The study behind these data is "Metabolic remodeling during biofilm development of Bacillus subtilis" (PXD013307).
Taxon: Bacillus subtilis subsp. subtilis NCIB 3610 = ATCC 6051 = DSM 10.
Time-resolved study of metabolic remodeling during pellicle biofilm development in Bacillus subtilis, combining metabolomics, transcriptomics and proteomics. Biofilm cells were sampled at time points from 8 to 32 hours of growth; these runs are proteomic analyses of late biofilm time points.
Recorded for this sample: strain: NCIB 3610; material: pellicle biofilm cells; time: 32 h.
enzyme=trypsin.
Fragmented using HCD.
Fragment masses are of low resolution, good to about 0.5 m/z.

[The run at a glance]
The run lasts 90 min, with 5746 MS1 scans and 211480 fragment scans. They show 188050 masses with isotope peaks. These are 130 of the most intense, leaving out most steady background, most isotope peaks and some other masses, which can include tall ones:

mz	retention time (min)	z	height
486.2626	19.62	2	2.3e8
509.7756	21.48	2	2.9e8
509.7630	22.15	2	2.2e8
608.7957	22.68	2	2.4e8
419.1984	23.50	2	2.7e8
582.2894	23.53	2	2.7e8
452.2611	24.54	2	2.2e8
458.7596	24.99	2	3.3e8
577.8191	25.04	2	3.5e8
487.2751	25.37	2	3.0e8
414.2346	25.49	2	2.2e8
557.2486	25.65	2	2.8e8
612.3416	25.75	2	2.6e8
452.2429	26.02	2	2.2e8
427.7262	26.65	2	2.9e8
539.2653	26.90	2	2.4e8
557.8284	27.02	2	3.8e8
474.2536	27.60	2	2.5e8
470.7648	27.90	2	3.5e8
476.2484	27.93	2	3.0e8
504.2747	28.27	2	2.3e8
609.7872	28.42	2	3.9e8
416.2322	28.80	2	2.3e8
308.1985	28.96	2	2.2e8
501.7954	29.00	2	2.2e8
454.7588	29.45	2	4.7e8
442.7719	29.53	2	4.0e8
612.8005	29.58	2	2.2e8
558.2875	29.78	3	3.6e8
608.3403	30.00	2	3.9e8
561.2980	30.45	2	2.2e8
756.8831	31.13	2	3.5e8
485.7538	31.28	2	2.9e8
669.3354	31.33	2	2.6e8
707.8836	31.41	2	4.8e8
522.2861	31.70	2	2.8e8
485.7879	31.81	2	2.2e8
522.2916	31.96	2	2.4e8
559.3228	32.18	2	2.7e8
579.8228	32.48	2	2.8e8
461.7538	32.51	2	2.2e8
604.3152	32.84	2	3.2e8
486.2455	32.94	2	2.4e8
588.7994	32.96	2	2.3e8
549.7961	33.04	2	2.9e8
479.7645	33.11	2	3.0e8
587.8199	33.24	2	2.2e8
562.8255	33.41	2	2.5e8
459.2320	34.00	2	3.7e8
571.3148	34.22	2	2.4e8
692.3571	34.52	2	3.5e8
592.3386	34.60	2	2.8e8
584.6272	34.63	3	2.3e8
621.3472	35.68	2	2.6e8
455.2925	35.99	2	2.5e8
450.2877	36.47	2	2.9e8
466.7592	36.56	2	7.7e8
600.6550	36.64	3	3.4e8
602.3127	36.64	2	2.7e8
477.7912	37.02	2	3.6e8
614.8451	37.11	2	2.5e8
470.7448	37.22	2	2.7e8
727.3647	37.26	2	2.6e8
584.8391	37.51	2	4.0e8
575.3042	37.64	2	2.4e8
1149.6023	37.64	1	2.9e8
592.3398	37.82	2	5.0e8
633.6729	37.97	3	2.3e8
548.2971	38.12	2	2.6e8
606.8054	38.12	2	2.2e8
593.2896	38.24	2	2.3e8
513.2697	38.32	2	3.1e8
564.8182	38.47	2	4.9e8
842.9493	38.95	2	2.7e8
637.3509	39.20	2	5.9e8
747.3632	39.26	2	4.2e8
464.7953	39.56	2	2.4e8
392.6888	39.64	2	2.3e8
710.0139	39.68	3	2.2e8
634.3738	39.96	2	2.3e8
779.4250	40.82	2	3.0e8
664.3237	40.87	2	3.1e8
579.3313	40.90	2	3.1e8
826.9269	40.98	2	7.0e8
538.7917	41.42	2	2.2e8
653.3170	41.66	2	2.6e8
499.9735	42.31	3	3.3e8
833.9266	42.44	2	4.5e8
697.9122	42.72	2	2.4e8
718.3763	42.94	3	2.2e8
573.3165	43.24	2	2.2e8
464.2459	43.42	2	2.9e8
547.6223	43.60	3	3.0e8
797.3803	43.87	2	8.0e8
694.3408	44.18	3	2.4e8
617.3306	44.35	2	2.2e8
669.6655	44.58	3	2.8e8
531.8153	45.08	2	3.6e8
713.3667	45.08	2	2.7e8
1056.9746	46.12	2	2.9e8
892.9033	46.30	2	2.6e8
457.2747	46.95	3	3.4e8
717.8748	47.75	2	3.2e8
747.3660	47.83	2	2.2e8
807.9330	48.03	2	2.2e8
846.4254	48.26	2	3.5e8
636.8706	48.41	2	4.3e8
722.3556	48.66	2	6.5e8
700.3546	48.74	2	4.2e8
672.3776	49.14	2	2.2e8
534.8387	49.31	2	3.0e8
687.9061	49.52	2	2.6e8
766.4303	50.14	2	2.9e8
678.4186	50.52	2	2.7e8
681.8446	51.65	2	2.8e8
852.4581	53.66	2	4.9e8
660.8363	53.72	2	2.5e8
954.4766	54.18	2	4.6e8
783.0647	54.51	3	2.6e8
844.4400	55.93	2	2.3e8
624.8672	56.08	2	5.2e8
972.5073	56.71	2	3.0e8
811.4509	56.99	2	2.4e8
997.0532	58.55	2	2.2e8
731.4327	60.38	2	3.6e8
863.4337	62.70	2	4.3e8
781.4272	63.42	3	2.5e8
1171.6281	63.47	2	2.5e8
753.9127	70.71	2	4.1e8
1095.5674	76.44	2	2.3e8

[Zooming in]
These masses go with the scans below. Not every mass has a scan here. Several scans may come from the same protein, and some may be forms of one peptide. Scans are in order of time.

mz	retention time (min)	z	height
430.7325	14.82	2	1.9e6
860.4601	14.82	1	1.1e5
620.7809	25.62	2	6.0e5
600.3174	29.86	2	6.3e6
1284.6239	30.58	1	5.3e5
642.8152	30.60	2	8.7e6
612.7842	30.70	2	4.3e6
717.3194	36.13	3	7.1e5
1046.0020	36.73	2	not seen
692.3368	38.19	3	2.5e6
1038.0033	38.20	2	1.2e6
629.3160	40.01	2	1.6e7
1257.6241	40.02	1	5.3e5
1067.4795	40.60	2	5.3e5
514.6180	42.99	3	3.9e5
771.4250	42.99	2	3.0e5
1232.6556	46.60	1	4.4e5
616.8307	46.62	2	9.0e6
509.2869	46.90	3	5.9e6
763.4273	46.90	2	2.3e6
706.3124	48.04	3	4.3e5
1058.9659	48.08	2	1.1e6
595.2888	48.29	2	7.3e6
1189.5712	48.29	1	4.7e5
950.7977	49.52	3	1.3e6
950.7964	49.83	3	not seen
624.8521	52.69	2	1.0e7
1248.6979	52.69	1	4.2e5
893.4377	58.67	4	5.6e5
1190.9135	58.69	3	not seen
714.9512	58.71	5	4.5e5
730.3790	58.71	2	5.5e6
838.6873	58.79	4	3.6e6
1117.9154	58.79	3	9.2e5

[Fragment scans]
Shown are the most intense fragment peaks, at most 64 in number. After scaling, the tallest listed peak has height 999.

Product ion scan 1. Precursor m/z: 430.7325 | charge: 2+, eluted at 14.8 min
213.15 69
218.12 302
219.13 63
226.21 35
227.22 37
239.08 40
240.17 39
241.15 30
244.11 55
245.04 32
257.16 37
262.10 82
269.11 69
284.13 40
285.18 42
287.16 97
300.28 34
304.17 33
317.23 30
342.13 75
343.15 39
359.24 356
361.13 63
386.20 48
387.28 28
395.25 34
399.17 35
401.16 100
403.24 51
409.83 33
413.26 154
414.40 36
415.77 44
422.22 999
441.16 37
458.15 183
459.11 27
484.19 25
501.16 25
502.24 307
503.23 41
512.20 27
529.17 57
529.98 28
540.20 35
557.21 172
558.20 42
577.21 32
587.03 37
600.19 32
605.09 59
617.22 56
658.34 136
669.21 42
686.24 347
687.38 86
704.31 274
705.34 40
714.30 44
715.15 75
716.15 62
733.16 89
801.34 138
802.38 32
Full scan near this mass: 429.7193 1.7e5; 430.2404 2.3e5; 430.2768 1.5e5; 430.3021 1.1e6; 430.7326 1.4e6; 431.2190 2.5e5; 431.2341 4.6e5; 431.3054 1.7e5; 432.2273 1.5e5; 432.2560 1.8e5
Interpretation: RSDVVER, probability 0.99
Protein: Uncharacterized protein YcbJ (ycbJ, P42242)
Fragment annotation: 359.24 (b3), 686.24 (b6), 502.24 (y4), 704.31 (y6), 458.15 (b4), 557.21 (b5), 658.34 (a6), 287.16 (y2-NH3), 687.38 (b6 13C), 342.13 (b3-NH3), 617.22 (y5), 244.11 (b2), 403.24 (y3), 558.20 (b5 13C), 503.23 (y4 13C), 705.34 (y6 13C), 441.16 (b4-NH3), 540.20 (b5-NH3), 304.17 (y2), 600.19 (y5-NH3), 459.11 (b4 13C), 484.19 (y4-H2O)

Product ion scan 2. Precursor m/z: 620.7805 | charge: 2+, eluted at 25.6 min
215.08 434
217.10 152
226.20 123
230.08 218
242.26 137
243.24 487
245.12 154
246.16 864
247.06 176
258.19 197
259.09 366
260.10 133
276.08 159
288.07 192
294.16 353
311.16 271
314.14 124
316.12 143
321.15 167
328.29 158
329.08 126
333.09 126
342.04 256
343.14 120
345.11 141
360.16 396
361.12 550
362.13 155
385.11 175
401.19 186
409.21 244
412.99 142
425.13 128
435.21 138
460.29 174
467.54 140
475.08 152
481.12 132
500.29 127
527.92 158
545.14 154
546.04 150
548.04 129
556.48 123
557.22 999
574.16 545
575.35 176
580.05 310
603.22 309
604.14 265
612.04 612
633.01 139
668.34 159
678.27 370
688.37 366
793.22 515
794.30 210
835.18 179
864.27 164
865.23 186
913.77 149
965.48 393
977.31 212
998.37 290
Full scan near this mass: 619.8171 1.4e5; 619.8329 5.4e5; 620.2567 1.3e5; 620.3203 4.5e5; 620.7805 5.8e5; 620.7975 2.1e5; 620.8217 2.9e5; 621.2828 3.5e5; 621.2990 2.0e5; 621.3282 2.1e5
Interpretation: QM[Oxidation]TADSMVDVK, probability 0.99
Protein: Uncharacterized protein YcbJ (ycbJ, P42242)
Fragment annotation: 557.22 (y10 2+), 246.16 (y2), 612.04 (precursor-H2O 2+), 361.12 (y3), 793.22 (y7), 965.48 (y9), 678.27 (y6), 259.09 (b2-NH3), 977.31 (b9-H2O), 794.30 (y7 13C), 460.29 (y4), 864.27 (y8), 276.08 (b2), 362.13 (y3 13C), 545.14 (b5-H2O)

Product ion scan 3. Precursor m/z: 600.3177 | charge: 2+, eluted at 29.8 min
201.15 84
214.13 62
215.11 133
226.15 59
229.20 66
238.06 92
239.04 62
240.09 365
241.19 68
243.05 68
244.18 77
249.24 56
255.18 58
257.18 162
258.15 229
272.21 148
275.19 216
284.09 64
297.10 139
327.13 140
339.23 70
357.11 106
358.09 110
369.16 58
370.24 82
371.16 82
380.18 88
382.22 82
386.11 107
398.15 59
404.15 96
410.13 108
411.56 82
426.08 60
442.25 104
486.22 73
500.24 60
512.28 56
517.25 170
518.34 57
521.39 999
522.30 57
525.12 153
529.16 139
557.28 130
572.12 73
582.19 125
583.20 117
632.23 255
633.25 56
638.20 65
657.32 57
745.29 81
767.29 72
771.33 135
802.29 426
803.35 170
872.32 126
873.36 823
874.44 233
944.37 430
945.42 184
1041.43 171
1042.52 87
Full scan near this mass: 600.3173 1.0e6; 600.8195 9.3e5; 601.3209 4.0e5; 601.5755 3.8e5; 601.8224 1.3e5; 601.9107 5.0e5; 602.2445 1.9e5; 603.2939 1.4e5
Interpretation: GTPAAGIDLEQK, probability 0.99
Protein: Uncharacterized protein YcbJ (ycbJ, P42242)
Fragment annotation: 521.39 (y10 2+), 873.36 (y8), 944.37 (y9), 802.29 (y7), 632.23 (y5), 874.44 (y8 13C), 258.15 (y2-NH3), 275.19 (y2), 945.42 (y9 13C), 1041.43 (y10), 517.25 (y4), 803.35 (y7 13C), 327.13 (b4), 386.11 (y3-H2O), 404.15 (y3), 238.06 (b3-H2O), 380.18 (b5-H2O), 1042.52 (y10 13C), 745.29 (y6), 500.24 (y4-NH3), 398.15 (b5), 518.34 (y4 13C), 512.28 (y10-H2O 2+), 633.25 (y5 13C)

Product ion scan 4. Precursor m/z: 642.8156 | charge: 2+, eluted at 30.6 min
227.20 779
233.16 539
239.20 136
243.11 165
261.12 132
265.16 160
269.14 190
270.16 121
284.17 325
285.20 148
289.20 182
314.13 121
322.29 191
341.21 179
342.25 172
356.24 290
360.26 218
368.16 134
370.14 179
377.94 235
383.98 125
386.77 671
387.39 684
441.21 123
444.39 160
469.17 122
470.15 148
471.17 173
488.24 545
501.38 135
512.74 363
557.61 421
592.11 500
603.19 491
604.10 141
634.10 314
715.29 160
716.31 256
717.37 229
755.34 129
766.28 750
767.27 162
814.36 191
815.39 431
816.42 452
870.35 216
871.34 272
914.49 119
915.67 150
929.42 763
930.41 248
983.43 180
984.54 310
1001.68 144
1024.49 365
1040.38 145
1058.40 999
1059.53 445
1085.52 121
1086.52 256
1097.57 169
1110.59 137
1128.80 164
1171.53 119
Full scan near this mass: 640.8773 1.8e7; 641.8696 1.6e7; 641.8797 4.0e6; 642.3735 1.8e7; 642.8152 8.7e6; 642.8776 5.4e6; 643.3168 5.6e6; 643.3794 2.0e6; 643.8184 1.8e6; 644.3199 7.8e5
Interpretation: LLEYYDQAGGR, probability 0.99
Protein: Uncharacterized protein YcbJ (ycbJ, P42242)
Fragment annotation: 1058.40 (y9), 227.20 (b2), 929.42 (y8), 766.28 (y7), 488.24 (y5), 603.19 (y6), 1059.53 (y9 13C), 634.10 (precursor-H2O 2+), 356.24 (b3), 930.41 (y8 13C), 360.26 (y4), 289.20 (y3), 767.27 (y7 13C), 1040.38 (y9-H2O), 604.10 (y6 13C), 1110.59 (b10), 1171.53 (y10)

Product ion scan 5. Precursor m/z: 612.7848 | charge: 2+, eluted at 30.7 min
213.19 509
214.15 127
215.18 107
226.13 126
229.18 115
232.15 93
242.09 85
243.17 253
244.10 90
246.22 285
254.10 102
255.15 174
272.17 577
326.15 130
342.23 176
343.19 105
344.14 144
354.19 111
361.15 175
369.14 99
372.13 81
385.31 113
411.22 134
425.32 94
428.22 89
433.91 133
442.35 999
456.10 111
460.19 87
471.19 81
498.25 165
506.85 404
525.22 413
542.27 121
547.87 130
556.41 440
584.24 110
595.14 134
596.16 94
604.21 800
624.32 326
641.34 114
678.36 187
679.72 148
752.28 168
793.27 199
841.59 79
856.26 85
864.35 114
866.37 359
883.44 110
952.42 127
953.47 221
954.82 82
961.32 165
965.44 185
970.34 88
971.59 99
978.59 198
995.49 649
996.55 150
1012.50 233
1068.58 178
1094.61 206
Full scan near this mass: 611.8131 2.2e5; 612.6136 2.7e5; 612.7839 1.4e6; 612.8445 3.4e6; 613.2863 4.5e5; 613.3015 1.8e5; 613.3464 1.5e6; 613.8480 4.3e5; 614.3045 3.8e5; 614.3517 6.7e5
Relative to scan 2, the neutral mass is about 15.99 Da lighter. Shared peaks include scan 2's y2, y4, y6, y7 and y9.
Interpretation: QMTADSMVDVK, probability 0.99
Protein: Uncharacterized protein YcbJ (ycbJ, P42242)
Fragment annotation: 604.21 (precursor-H2O 2+), 246.22 (y2), 793.27 (y7), 678.36 (y6), 965.44 (y9), 361.15 (b3 or y3), 961.32 (b9-H2O), 344.14 (b3-NH3 or y3-NH3), 229.18 (y2-NH3), 864.35 (b8 or y8), 232.15 (a2), 460.19 (y4), 242.09 (b2-H2O)

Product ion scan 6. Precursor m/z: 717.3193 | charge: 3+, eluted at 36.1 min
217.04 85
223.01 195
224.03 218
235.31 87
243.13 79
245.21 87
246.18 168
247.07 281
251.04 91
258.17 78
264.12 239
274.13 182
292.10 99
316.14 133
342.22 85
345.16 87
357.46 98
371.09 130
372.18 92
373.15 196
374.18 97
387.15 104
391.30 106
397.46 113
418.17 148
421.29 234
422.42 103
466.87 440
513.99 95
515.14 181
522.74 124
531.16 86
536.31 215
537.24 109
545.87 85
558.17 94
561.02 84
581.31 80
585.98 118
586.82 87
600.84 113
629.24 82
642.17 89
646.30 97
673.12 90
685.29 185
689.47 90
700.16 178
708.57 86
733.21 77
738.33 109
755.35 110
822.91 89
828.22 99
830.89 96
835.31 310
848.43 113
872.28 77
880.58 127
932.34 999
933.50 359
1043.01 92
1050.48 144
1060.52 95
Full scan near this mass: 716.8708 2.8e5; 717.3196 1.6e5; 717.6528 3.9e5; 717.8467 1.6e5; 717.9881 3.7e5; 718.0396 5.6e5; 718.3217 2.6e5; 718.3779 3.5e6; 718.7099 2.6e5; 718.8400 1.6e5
Interpretation: QYVWNM[Oxidation]DHQPPSDDFVR, probability 0.99
Protein: Uncharacterized protein YcbJ (ycbJ, P42242)
Fragment annotation: 932.34 (y8), 466.87 (y8 2+), 933.50 (y8 13C), 835.31 (y7), 264.12 (a2), 421.29 (y3), 536.31 (y4), 373.15 (b3-H2O), 274.13 (y2), 880.58 (y14 2+), 738.33 (y6), 391.30 (b3), 292.10 (b2), 1060.52 (y9), 545.87 (b8 2+), 581.31 (y14-H2O 3+)

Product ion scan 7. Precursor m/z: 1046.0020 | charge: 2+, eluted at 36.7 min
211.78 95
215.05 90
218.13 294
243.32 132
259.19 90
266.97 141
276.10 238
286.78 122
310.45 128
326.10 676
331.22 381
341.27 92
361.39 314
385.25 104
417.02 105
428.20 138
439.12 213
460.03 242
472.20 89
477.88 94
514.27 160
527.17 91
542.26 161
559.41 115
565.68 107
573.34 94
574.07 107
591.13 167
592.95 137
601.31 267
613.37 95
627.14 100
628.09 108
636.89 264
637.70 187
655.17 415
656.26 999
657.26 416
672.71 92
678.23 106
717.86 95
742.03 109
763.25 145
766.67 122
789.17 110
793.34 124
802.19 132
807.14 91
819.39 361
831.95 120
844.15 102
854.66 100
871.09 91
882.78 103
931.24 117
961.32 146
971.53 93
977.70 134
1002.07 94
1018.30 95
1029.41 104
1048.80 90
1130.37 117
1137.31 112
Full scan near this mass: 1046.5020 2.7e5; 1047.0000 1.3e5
Interpretation: M[Oxidation]QEHISEMQAAYPVEIAK, probability 0.99
Protein: Uncharacterized protein YcbJ (ycbJ, P42242)
Fragment annotation: 656.26 (y6), 657.26 (y6 13C), 655.17 (b5), 331.22 (y3), 819.39 (y7), 218.13 (y2), 460.03 (y4), 276.10 (b2), 542.26 (b4 or y5-NH3), 961.32 (y9), 1130.37 (b9), 559.41 (y5), 844.15 (y15 2+), 627.14 (a5)

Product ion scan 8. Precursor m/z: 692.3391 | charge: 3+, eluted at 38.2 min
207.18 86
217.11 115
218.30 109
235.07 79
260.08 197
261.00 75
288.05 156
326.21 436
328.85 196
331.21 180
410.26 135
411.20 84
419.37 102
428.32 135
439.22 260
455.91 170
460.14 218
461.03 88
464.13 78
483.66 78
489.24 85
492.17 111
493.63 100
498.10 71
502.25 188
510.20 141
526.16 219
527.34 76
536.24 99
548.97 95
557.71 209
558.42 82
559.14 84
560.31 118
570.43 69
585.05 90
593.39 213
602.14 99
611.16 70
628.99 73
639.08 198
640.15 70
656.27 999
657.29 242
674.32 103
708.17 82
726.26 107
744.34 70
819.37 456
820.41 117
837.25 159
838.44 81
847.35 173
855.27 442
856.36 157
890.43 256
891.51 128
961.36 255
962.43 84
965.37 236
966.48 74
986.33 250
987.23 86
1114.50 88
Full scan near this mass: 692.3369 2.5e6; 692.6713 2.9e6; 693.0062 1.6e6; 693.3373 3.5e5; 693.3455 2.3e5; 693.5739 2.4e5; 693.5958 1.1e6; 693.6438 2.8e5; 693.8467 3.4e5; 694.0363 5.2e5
Relative to scan 7, this peptide measures about 15.99 Da lighter. Shared peaks include scan 7's y3, y4, y5, y6, y7 and y9. Moved by the same mass: scan 7's b2 to 260.08, b9 to 1114.50.
Interpretation: MQEHISEMQAAYPVEIAK, probability 0.99
Protein: Uncharacterized protein YcbJ (ycbJ, P42242)
Fragment annotation: 656.27 (y6), 819.37 (y7), 855.27 (b7), 890.43 (y8), 961.36 (y9), 986.33 (b8), 657.29 (y6 13C), 965.37 (b17 2+), 526.16 (b4), 460.14 (y4), 593.39 (b10 2+), 557.71 (b9 2+), 260.08 (b2), 328.85 (y6 2+), 331.21 (y3), 837.25 (b7-H2O), 856.36 (b7 13C), 410.26 (y7 2+), 428.32 (b7 2+), 891.51 (y8 13C), 820.41 (y7 13C), 726.26 (b6), 493.63 (b8 2+), 1114.50 (b9), 461.03 (y4 13C), 987.23 (b8 13C), 559.14 (y5), 962.43 (y9 13C), 838.44 (b7-H2O 13C), 527.34 (b4 13C), 628.99 (b11 2+), 498.10 (a4)

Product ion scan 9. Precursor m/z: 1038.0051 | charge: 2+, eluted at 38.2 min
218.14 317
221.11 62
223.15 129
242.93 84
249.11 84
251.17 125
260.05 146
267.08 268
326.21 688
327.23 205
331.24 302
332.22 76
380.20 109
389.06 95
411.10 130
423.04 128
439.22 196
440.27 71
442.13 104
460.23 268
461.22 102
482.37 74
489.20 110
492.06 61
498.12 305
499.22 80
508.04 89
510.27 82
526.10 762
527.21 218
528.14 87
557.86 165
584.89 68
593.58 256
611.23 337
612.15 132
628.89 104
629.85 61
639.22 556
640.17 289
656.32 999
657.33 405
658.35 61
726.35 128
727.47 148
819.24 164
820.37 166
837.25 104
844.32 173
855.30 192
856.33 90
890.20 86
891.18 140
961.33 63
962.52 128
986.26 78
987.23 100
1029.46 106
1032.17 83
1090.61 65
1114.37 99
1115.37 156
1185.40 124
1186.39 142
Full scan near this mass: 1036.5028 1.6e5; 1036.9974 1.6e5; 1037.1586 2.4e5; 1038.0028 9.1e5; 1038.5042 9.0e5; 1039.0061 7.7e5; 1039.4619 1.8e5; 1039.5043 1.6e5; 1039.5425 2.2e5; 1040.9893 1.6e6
Same neutral mass as scan 8, at another charge and at about the same time. Shared peaks include scan 8's b8, b9, b9 2+, b11 2+, y3, y4, y6 and y9.
Interpretation: MQEHISEMQAAYPVEIAK, probability 0.99
Protein: Uncharacterized protein YcbJ (ycbJ, P42242)
Fragment annotation: 656.32 (y6), 526.10 (b4), 639.22 (b5), 657.33 (y6 13C), 611.23 (a5 or y11 2+), 218.14 (y2), 498.12 (a4), 331.24 (y3), 640.17 (b5 13C), 460.23 (y4), 527.21 (b4 13C), 855.30 (b7), 557.86 (b9 2+), 260.05 (b2), 726.35 (b6), 1185.40 (b10), 628.89 (b11 2+), 837.25 (b7-H2O), 461.22 (y4 13C), 1114.37 (b9), 389.06 (b3), 856.33 (b7 13C), 508.04 (b4-H2O), 242.93 (b2-NH3), 986.26 (b8), 961.33 (y9)

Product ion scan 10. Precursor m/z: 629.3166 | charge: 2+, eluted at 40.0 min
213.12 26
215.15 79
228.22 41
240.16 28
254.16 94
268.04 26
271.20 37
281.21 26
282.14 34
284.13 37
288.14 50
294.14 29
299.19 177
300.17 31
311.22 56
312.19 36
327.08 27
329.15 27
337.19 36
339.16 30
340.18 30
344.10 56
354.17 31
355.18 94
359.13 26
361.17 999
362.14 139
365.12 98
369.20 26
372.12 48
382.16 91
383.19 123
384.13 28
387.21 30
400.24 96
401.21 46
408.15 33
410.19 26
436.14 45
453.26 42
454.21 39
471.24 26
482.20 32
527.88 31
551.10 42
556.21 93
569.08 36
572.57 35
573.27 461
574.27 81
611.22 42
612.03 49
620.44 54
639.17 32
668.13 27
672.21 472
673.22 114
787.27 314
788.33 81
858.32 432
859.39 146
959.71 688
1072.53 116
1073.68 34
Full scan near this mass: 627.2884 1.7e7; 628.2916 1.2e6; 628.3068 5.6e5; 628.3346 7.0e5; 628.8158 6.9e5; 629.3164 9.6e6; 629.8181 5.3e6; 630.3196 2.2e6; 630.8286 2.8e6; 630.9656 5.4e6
Interpretation: ANLTADVPDWR, probability 0.99
Protein: Uncharacterized protein YcbJ (ycbJ, P42242)
Fragment annotation: 361.17 (y2), 672.21 (y5), 573.27 (y4), 858.32 (y7), 787.27 (y6), 299.19 (b3), 859.39 (y7 13C), 362.14 (y2 13C), 383.19 (b4-NH3), 1072.53 (y9), 673.22 (y5 13C), 400.24 (b4), 556.21 (y4-NH3), 382.16 (b4-H2O), 788.33 (y6 13C), 574.27 (y4 13C), 344.10 (y2-NH3), 372.12 (a4), 453.26 (b5-H2O), 271.20 (a3), 1073.68 (y9 13C), 282.14 (b3-NH3), 384.13 (b4-NH3 13C), 471.24 (b5), 281.21 (b3-H2O)

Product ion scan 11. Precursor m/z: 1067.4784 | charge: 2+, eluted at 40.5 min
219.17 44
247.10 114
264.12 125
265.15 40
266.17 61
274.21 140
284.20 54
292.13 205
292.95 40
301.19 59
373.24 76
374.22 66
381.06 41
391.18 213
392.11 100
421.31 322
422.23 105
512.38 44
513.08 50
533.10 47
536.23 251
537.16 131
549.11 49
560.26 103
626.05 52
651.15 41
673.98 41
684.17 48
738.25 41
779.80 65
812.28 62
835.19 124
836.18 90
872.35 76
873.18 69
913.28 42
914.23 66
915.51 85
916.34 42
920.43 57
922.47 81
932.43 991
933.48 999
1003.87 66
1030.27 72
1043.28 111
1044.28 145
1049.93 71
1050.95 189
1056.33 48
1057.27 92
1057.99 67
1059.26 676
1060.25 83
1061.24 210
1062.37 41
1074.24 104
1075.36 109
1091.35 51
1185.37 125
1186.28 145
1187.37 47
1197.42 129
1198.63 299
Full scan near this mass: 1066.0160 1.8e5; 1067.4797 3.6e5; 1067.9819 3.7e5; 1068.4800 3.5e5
Relative to scan 6, this peptide measures about 15.99 Da lighter. The peaks in common include scan 6's b2, b3, y2, y3, y4, y6 and y8. Shifted by that mass, divided by the ion's charge: that scan's y14 2+ to 872.35.
Interpretation: QYVWNMDHQPPSDDFVR, probability 0.99
Protein: Uncharacterized protein YcbJ (ycbJ, P42242)
Fragment annotation: 932.43 (y8), 1059.26 (precursor-NH3 2+), 421.31 (y3), 536.23 (y4), 391.18 (b3), 292.13 (b2), 274.21 (y2), 1197.42 (y10), 1185.37 (b9-NH3), 264.12 (a2), 422.23 (y3 13C), 560.26 (b4-NH3), 373.24 (b3-H2O), 872.35 (y14 2+), 920.43 (b7-NH3), 1056.33 (b8-H2O), 738.25 (y6), 651.15 (y5)

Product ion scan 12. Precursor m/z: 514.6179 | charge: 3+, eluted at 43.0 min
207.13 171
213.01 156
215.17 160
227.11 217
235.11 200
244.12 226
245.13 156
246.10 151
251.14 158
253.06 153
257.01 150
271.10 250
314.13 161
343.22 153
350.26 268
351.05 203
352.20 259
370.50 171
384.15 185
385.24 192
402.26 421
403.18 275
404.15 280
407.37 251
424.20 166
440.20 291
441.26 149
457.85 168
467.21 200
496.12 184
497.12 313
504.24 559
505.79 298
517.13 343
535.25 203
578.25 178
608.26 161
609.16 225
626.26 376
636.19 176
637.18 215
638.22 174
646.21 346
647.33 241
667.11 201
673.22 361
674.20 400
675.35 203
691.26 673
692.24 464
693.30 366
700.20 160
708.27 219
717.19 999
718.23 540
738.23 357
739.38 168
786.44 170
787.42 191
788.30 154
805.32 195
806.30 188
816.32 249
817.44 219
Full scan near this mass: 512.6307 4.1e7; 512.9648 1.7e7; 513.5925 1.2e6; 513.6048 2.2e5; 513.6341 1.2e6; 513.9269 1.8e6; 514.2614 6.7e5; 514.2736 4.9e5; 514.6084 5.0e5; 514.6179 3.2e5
Interpretation: IHTPELIAYPM[Oxidation]LK, probability 0.98
Protein: Uncharacterized protein YcbJ (ycbJ, P42242)
Fragment annotation: 691.26 (b6), 504.24 (y4), 738.23 (y6), 646.21 (y11 2+), 352.20 (b3), 407.37 (y3), 667.11 (y5), 578.25 (b5), 739.38 (y6 13C), 251.14 (b2)

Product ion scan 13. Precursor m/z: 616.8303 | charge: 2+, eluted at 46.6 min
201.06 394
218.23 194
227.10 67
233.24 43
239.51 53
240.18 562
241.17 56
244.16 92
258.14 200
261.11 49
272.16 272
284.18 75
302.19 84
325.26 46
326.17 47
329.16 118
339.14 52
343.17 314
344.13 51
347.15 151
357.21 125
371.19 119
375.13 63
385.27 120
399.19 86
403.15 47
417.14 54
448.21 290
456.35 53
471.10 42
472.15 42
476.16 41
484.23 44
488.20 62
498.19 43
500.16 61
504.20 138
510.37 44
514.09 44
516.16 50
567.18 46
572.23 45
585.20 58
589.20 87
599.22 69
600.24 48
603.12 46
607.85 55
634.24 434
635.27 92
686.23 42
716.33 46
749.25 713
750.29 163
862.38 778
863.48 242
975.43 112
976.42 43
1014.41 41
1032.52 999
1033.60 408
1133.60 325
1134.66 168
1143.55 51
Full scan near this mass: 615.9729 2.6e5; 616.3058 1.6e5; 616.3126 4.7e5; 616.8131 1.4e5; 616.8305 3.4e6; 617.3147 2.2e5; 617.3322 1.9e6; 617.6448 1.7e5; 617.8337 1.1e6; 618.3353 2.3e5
Interpretation: VTGLLDWTEAK, probability 0.99
Protein: Uncharacterized protein YcbJ (ycbJ, P42242)
Fragment annotation: 1032.52 (y9), 862.38 (y7), 749.25 (y6), 240.18 (b3-H2O), 634.24 (y5), 1033.60 (y9 13C), 201.06 (b2), 1133.60 (y10), 343.17 (a4), 448.21 (y4), 863.48 (y7 13C), 258.14 (b3), 218.23 (y2), 1134.66 (y10 13C), 750.29 (y6 13C), 347.15 (y3), 371.19 (b4), 329.16 (y3-H2O), 975.43 (y8), 635.27 (y5 13C), 599.22 (b6), 375.13 (y6 2+), 488.20 (y8 2+), 607.85 (precursor-H2O 2+), 456.35 (a5), 484.23 (b5), 976.42 (y8 13C), 1014.41 (y9-H2O)

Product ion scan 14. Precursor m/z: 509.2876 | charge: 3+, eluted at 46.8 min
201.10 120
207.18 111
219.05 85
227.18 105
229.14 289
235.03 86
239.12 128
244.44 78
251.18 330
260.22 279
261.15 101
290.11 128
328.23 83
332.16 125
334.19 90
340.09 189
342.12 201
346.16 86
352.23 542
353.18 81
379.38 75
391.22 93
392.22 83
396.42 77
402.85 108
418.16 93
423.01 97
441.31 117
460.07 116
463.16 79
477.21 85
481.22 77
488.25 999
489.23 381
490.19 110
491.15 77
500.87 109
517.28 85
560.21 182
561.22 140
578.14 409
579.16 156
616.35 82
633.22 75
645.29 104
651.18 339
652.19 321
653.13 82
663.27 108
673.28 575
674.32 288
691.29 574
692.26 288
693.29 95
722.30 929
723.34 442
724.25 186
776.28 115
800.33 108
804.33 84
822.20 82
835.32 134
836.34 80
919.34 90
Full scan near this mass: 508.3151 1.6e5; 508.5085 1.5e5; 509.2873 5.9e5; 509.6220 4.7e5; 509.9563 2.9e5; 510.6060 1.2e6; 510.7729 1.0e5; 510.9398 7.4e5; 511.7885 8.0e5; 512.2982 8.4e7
Compared with scan 12, this peptide measures about 15.99 Da lighter. Recurring here: that scan's b2, b3, b5 and b6. Shifted by that mass: that scan's y3 to 391.22, y4 to 488.25, y5 to 651.18, y6 to 722.30.
Interpretation: IHTPELIAYPMLK, probability 0.99
Protein: Uncharacterized protein YcbJ (ycbJ, P42242)
Fragment annotation: 488.25 (y4), 722.30 (y6), 691.29 (b6), 352.23 (b3), 723.34 (y6 13C), 578.14 (b5), 489.23 (y4 13C), 651.18 (y5), 251.18 (b2), 692.26 (b6 13C), 260.22 (y2), 560.21 (b5-H2O), 579.16 (b5 13C), 835.32 (y7), 402.85 (b7 2+), 418.16 (y7 2+), 391.22 (y3), 334.19 (b3-H2O), 346.16 (b6 2+), 804.33 (b7), 353.18 (b3 13C), 836.34 (y7 13C), 244.44 (y4 2+), 633.22 (y5-H2O)

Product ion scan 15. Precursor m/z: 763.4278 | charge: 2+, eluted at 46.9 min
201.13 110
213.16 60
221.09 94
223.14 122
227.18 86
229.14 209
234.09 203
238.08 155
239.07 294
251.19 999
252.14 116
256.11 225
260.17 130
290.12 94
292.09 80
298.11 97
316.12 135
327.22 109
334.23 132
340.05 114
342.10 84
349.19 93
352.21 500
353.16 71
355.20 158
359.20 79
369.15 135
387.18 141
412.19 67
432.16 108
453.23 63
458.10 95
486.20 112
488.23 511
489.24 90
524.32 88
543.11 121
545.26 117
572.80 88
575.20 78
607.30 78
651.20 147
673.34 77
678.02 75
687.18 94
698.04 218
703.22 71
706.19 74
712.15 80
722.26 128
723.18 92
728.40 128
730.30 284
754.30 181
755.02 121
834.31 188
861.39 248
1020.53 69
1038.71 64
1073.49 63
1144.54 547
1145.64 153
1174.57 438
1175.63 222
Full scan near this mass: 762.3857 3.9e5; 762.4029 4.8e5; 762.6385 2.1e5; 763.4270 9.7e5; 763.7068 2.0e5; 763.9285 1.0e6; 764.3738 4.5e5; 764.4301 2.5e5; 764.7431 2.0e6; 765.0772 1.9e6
Same neutral mass as scan 14, in a different charge state and at about the same time. The peaks in common include that scan's b2, b3, y2, y4, y5 and y6.
Interpretation: IHTPELIAYPMLK, probability 0.99
Protein: Uncharacterized protein YcbJ (ycbJ, P42242)
Fragment annotation: 251.19 (b2), 488.23 (y4), 352.21 (b3), 1174.57 (y10), 1175.63 (y10 13C), 754.30 (precursor-H2O 2+), 651.20 (y5), 334.23 (b3-H2O), 260.17 (y2), 722.26 (y6), 223.14 (a2), 489.24 (y4 13C), 673.34 (b6-H2O), 353.16 (b3 13C), 1020.53 (b9-H2O), 1038.71 (b9)

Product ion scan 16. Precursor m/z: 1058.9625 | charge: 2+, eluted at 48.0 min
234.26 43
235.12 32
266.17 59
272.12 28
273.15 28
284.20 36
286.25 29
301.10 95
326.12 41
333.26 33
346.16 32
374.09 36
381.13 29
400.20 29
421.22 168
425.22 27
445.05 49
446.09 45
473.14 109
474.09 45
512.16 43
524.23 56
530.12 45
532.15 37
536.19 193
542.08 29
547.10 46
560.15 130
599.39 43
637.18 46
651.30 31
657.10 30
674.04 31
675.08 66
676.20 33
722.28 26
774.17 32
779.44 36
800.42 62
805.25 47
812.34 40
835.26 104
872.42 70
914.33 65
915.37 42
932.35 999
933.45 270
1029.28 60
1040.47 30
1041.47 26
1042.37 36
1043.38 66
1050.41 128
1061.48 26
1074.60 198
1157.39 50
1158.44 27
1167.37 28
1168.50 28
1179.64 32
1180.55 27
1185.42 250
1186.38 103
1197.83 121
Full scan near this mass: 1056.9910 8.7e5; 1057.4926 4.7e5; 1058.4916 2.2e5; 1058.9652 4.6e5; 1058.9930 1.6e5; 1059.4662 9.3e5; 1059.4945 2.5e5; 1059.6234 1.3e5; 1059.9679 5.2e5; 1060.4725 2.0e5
Against scan 11, the neutral mass is about 17.03 Da lighter. The peaks in common include scan 11's y3, y4, y5 and y8. Moved by the same mass: scan 11's b3 to 374.09.
Interpretation: [Gln->pyro-Glu]-QYVWNMDHQPPSDDFVR, probability 0.99
Protein: Uncharacterized protein YcbJ (ycbJ, P42242)
Fragment annotation: 932.35 (y8), 933.45 (y8 13C), 1185.42 (b9), 536.19 (y4), 421.22 (y3), 560.15 (b4), 835.26 (y7), 1186.38 (b9 13C), 1043.38 (y9-NH3), 914.33 (y8-H2O), 1157.39 (a9), 805.25 (b6), 532.15 (a4), 1042.37 (y9-H2O), 374.09 (b3), 346.16 (a3), 651.30 (y5), 657.10 (b5-NH3), 542.08 (b4-H2O), 1167.37 (b9-H2O), 722.28 (y12 2+)

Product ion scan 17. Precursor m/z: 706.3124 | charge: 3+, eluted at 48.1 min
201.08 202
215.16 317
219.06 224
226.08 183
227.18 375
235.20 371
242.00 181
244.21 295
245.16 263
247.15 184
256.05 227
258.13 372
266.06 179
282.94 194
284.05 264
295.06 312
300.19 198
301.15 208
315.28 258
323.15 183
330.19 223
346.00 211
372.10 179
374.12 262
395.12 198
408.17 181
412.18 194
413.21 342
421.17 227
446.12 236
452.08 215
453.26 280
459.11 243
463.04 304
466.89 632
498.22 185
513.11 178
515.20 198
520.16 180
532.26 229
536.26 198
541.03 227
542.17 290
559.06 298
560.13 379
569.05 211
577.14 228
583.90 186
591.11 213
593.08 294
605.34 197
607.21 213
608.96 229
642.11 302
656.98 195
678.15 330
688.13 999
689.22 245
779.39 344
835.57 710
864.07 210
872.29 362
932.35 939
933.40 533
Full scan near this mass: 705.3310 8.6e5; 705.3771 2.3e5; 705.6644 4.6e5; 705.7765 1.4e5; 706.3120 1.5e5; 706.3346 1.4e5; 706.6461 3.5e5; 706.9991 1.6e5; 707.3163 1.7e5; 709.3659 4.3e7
The same neutral mass as scan 16, at another charge and at about the same time. Shared peaks include that scan's b3, b4, y3, y4, y7 and y8.
Interpretation: [Gln->pyro-Glu]-QYVWNMDHQPPSDDFVR, probability 0.90
Protein: Uncharacterized protein YcbJ (ycbJ, P42242)
Fragment annotation: 932.35 (y8), 835.57 (y7), 466.89 (y8 2+), 933.40 (y8 13C), 560.13 (b4), 872.29 (y14 2+), 779.39 (y13 2+), 642.11 (b10 2+), 542.17 (b4-H2O), 374.12 (b3), 421.17 (y3), 536.26 (y4), 656.98 (y11 2+), 520.16 (b8-H2O 2+ or y13 3+)

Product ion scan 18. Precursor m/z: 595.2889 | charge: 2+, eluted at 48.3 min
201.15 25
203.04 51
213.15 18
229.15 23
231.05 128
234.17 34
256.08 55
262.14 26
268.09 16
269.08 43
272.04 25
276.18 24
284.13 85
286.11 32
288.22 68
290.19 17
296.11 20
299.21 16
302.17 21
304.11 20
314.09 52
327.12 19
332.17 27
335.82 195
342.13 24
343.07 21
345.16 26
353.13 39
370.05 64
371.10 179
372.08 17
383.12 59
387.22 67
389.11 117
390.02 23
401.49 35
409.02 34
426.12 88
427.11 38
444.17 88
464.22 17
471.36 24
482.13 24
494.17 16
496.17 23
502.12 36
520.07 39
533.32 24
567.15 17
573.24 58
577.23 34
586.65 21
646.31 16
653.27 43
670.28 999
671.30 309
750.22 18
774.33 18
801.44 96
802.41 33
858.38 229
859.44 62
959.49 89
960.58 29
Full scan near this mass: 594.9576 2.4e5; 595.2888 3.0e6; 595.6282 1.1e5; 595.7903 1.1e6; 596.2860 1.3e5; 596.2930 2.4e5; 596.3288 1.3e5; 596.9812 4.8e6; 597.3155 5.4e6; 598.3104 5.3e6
Interpretation: DDTGMPWVLR, probability 0.99
Protein: Uncharacterized protein YcbJ (ycbJ, P42242)
Fragment annotation: 670.28 (y5), 671.30 (y5 13C), 858.38 (y7), 335.82 (y5 2+), 371.10 (b4-H2O), 231.05 (b2), 389.11 (b4), 801.44 (y6), 959.49 (y8), 288.22 (y2), 387.22 (y3), 859.44 (y7 13C), 573.24 (y4), 314.09 (b3-H2O), 203.04 (a2), 653.27 (y5-NH3), 520.07 (b5), 502.12 (b5-H2O), 802.41 (y6 13C), 960.58 (y8 13C), 332.17 (b3), 390.02 (b4 13C), 304.11 (a3), 372.08 (b4-H2O 13C)

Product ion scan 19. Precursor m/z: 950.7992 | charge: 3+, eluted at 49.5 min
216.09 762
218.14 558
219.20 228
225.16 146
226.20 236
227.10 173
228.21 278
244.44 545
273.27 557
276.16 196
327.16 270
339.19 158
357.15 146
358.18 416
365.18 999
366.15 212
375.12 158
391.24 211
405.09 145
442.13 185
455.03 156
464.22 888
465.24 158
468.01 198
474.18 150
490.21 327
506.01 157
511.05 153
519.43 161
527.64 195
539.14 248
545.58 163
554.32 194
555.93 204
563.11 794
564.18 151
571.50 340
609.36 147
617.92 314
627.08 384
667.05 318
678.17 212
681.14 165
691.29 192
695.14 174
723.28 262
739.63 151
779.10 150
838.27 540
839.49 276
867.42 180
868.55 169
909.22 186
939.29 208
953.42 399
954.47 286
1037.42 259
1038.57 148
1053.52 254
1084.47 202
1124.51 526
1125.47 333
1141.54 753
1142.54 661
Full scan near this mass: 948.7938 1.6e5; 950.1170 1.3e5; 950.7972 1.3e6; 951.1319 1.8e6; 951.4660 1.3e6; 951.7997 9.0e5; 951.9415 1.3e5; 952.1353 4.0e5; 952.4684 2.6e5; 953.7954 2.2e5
Interpretation: SQGLTVHSENAQLNETGMDFQVVFAK, probability 0.99
Protein: Uncharacterized protein YcbJ (ycbJ, P42242)
Fragment annotation: 365.18 (y3), 464.22 (y4), 216.09 (b2), 1141.54 (y10), 1142.54 (y10 13C), 218.14 (y2), 838.27 (y7), 1124.51 (b11), 953.42 (y8), 627.08 (b12 2+), 571.50 (y10 2+), 1125.47 (b11 13C), 954.47 (y8 13C), 723.28 (b7), 1053.52 (b10), 366.15 (y3 13C), 939.29 (b9), 1084.47 (y9), 691.29 (y6), 465.24 (y4 13C)

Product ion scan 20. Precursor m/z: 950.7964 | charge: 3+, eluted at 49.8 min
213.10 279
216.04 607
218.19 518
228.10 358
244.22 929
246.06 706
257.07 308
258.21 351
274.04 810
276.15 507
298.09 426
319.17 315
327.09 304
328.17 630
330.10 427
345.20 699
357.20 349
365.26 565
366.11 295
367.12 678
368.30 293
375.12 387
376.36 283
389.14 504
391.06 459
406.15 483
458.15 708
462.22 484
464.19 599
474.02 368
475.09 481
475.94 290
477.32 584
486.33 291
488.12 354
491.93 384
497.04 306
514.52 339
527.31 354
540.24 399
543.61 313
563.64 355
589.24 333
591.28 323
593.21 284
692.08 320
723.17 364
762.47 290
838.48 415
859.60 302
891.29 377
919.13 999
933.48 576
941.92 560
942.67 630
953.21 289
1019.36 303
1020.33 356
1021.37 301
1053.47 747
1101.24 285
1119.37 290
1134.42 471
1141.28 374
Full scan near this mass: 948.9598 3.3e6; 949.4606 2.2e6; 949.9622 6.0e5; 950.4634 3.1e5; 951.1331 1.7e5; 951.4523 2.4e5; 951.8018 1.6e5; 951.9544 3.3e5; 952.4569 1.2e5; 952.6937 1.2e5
Same precursor as scan 19 and at about the same time. The peaks in common include scan 19's b2, b10, y2, y3, y4, y7 and y8.
Interpretation: SQGLTVHSENAQLNETGMDFQVVFAK, probability 0.90
Protein: Uncharacterized protein YcbJ (ycbJ, P42242)
Fragment annotation: 1053.47 (b10), 216.04 (b2), 464.19 (y4), 365.26 (y3), 218.19 (y2), 838.48 (y7), 527.31 (b10 2+), 953.21 (y8)

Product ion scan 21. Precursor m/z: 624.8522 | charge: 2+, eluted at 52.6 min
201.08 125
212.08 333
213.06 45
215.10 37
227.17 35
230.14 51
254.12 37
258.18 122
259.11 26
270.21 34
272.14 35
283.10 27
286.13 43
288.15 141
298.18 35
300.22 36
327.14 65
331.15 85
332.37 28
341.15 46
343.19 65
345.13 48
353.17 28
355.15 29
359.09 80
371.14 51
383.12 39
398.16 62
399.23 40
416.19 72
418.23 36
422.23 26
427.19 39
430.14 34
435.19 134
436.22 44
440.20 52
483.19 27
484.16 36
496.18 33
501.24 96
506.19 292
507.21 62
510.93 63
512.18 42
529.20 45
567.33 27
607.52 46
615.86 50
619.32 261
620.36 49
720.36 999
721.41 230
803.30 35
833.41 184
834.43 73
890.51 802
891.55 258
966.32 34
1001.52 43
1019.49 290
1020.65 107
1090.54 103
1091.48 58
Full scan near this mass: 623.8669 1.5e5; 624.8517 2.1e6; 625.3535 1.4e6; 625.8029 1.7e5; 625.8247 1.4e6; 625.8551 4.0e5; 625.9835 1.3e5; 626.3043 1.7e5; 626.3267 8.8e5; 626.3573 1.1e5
Interpretation: ASAEGITLAFLR, probability 0.99
Protein: Uncharacterized protein YcbJ (ycbJ, P42242)
Fragment annotation: 720.36 (y6), 890.51 (y8), 212.08 (b3-H2O), 506.19 (y4), 1019.49 (y9), 619.32 (y5), 891.55 (y8 13C), 721.41 (y6 13C), 833.41 (y7), 288.15 (y2), 435.19 (y3), 1020.65 (y9 13C), 1090.54 (y10), 501.24 (a6 or y9-H2O 2+), 331.15 (a4), 359.09 (b4), 834.43 (y7 13C), 416.19 (b5), 507.21 (y4 13C), 398.16 (b5-H2O), 1091.48 (y10 13C), 230.14 (b3), 615.86 (precursor-H2O 2+), 620.36 (y5 13C), 341.15 (b4-H2O), 529.20 (b6), 436.22 (y3 13C), 1001.52 (y9-H2O), 418.23 (y3-NH3), 270.21 (y2-H2O)

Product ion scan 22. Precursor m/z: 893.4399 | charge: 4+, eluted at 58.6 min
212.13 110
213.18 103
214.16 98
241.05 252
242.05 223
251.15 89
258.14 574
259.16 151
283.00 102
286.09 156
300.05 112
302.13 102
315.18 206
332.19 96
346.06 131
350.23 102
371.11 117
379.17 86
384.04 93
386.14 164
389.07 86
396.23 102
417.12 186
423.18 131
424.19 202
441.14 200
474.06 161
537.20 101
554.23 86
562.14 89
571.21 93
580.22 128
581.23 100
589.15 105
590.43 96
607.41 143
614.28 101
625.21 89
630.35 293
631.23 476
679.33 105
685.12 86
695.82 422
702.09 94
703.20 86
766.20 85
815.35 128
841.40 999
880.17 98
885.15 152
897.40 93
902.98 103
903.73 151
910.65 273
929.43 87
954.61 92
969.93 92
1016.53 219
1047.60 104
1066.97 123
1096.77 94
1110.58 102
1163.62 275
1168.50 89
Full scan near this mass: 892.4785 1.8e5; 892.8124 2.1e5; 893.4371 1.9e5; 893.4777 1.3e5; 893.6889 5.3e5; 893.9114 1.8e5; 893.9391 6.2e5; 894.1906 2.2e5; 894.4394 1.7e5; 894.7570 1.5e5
Interpretation: WVDDDAYWPGFSSLIHGDLHPPHILIDQNGR, probability 0.90
Protein: Uncharacterized protein YcbJ (ycbJ, P42242)
Fragment annotation: 841.40 (y15 2+), 258.14 (a2), 631.23 (b5), 474.06 (y4), 286.09 (b2), 346.06 (y3), 815.35 (y7), 1066.97 (y19 2+), 589.15 (y5), 902.98 (y24 3+), 702.09 (b6 or y6), 571.21 (y5-H2O)

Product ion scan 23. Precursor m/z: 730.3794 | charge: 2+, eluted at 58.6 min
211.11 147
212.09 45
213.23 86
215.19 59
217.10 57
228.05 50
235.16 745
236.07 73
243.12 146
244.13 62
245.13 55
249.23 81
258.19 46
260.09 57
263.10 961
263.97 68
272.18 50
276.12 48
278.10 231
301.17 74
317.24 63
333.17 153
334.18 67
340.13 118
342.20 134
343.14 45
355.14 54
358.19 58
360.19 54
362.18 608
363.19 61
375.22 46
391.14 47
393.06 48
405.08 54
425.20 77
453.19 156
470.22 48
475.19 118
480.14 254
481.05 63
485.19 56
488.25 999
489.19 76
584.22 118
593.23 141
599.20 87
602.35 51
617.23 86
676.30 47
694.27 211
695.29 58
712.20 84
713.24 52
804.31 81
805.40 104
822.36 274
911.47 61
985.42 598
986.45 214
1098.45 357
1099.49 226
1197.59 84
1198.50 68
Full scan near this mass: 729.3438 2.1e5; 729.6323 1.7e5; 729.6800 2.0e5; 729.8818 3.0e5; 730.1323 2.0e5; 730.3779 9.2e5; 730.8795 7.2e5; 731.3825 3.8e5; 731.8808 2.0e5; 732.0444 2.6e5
Interpretation: DFVLYQTIFGEK, probability 0.99
Protein: Uncharacterized protein YcbJ (ycbJ, P42242)
Fragment annotation: 263.10 (b2), 235.16 (a2), 362.18 (b3), 985.42 (y8), 1098.45 (y9), 822.36 (y7), 480.14 (y4), 1099.49 (y9 13C), 986.45 (y8 13C), 694.27 (y6), 333.17 (y3), 593.23 (y5), 475.19 (b4), 805.40 (y7-NH3), 599.20 (y10 2+), 1197.59 (y10), 804.31 (y7-H2O), 1198.50 (y10 13C), 481.05 (y4 13C), 363.19 (b3 13C), 695.29 (y6 13C), 276.12 (y2), 676.30 (y6-H2O)

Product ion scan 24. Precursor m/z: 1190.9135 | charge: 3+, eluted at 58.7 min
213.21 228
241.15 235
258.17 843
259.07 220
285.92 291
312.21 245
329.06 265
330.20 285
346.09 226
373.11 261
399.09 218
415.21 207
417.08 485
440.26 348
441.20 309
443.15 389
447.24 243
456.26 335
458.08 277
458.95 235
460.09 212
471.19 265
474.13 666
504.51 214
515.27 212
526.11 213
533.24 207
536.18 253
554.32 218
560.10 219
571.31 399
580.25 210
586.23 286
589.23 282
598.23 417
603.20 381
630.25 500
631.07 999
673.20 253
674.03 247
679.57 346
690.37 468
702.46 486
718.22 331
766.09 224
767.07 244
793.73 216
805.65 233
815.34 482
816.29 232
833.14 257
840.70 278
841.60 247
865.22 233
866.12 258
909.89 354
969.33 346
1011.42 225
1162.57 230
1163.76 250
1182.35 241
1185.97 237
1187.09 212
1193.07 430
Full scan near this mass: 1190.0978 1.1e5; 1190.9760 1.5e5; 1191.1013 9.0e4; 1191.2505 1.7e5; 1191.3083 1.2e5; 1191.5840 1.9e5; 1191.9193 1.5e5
The same neutral mass as scan 22, in a different charge state and at about the same time. The peaks in common include that scan's b2, b5, y3, y4, y5 and y7.
Interpretation: WVDDDAYWPGFSSLIHGDLHPPHILIDQNGR, probability 0.90
Protein: Uncharacterized protein YcbJ (ycbJ, P42242)
Fragment annotation: 631.07 (b5), 258.17 (a2), 474.13 (y4), 630.25 (y11 2+), 702.46 (y6), 815.34 (y7), 909.89 (y16 2+), 456.26 (y4-H2O), 285.92 (b2), 589.23 (y5), 329.06 (y3-NH3), 373.11 (a3), 865.22 (b7), 816.29 (y7 13C), 1162.57 (y10), 346.09 (y3), 533.24 (y9 2+)

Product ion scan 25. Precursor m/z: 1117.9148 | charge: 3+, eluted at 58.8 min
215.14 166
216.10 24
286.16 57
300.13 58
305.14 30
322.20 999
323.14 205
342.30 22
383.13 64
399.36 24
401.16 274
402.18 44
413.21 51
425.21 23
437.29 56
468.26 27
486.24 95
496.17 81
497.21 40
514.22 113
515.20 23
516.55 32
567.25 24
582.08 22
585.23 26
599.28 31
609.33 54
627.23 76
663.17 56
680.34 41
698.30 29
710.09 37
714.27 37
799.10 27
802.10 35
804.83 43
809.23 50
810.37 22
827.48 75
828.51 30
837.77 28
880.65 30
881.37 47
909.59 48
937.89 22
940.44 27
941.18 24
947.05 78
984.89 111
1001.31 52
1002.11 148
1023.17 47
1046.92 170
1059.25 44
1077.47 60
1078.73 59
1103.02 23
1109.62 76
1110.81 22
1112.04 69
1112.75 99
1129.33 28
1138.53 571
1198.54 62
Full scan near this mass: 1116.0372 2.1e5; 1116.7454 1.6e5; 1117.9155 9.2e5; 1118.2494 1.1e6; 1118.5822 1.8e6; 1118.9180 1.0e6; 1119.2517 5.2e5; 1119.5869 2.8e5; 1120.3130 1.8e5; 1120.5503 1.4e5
Interpretation: TLADILAELHGTDQISAGQSGIEVIRPEDFR, probability 0.99
Protein: Uncharacterized protein YcbJ (ycbJ, P42242)
Fragment annotation: 322.20 (y2), 1138.53 (y21 2+), 401.16 (b4), 1046.92 (y29 3+), 215.14 (b2), 514.22 (b5), 984.89 (y27 3+), 486.24 (a5), 496.17 (b5-H2O), 1109.62 (y20 2+), 627.23 (b6), 827.48 (b8), 383.13 (b4-H2O), 1077.47 (b10), 286.16 (b3), 663.17 (y5), 437.29 (y3), 402.18 (b4 13C), 1059.25 (y19 2+), 680.34 (b7-H2O), 828.51 (b8 13C), 698.30 (b7), 940.44 (b9), 515.20 (b5 13C)

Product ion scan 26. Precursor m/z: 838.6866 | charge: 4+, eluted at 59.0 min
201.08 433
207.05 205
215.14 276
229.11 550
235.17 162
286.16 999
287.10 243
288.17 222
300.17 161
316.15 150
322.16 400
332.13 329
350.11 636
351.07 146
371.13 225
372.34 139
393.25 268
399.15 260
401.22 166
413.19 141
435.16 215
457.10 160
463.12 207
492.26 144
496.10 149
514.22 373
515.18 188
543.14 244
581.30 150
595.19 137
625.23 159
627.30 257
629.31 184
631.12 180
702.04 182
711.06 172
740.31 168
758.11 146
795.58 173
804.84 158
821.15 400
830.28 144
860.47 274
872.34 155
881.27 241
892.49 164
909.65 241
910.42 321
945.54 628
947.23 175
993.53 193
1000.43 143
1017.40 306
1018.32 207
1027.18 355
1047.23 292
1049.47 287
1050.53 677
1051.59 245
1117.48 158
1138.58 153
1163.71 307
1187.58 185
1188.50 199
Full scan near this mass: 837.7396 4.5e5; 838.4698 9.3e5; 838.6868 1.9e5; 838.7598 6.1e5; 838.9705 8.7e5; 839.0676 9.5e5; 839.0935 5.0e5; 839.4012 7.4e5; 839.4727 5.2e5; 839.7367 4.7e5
The same neutral mass as scan 25, at another charge and at about the same time. The peaks in common include that scan's b2, b3, b4, b5, b6 and y2.
Interpretation: TLADILAELHGTDQISAGQSGIEVIRPEDFR, probability 0.90
Protein: Uncharacterized protein YcbJ (ycbJ, P42242)
Fragment annotation: 286.16 (b3), 201.08 (b4 2+), 322.16 (y2), 514.22 (b5), 332.13 (y5 2+), 215.14 (b2), 627.30 (b6), 881.27 (y16 2+), 740.31 (y20 3+ or b14 2+), 401.22 (b4)

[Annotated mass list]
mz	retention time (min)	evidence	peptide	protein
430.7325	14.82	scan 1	RSDVVER	ycbJ
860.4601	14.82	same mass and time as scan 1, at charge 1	RSDVVER	ycbJ
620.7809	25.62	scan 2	QM[Oxidation]TADSMVDVK	ycbJ
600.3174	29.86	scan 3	GTPAAGIDLEQK	ycbJ
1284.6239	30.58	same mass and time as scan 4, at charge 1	LLEYYDQAGGR	ycbJ
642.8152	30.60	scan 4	LLEYYDQAGGR	ycbJ
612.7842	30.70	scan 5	QMTADSMVDVK	ycbJ
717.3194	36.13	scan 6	QYVWNM[Oxidation]DHQPPSDDFVR	ycbJ
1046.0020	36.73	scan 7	M[Oxidation]QEHISEMQAAYPVEIAK	ycbJ
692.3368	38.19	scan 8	MQEHISEMQAAYPVEIAK	ycbJ
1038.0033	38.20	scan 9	MQEHISEMQAAYPVEIAK	ycbJ
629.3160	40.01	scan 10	ANLTADVPDWR	ycbJ
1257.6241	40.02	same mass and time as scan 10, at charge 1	ANLTADVPDWR	ycbJ
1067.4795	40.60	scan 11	QYVWNMDHQPPSDDFVR	ycbJ
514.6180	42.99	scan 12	IHTPELIAYPM[Oxidation]LK	ycbJ
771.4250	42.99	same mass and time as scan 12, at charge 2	IHTPELIAYPM[Oxidation]LK	ycbJ
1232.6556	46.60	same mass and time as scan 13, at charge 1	VTGLLDWTEAK	ycbJ
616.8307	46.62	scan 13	VTGLLDWTEAK	ycbJ
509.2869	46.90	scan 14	IHTPELIAYPMLK	ycbJ
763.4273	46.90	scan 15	IHTPELIAYPMLK	ycbJ
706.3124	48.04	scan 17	[Gln->pyro-Glu]-QYVWNMDHQPPSDDFVR	ycbJ
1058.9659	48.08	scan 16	[Gln->pyro-Glu]-QYVWNMDHQPPSDDFVR	ycbJ
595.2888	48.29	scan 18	DDTGMPWVLR	ycbJ
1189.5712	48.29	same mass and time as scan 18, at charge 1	DDTGMPWVLR	ycbJ
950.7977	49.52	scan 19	SQGLTVHSENAQLNETGMDFQVVFAK	ycbJ
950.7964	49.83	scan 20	SQGLTVHSENAQLNETGMDFQVVFAK	ycbJ
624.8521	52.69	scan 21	ASAEGITLAFLR	ycbJ
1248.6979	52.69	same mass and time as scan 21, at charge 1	ASAEGITLAFLR	ycbJ
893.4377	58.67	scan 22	WVDDDAYWPGFSSLIHGDLHPPHILIDQNGR	ycbJ
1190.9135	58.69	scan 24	WVDDDAYWPGFSSLIHGDLHPPHILIDQNGR	ycbJ
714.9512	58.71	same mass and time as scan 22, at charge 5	WVDDDAYWPGFSSLIHGDLHPPHILIDQNGR	ycbJ
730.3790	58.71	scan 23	DFVLYQTIFGEK	ycbJ
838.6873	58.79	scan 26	TLADILAELHGTDQISAGQSGIEVIRPEDFR	ycbJ
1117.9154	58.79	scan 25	TLADILAELHGTDQISAGQSGIEVIRPEDFR	ycbJ

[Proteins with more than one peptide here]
- Scans 1, 2, 3, 4, 5, 6, 7, 8, 9, 10, 11, 12, 13, 14, 15, 16, 17, 18, 19, 20, 21, 22, 23, 24, 25 and 26: 15 peptides of Uncharacterized protein YcbJ (ycbJ, P42242). These scans cover residues 19-54, 58-171, 187-228, 235-246, 251-261 and 266-283 of its 306 residues.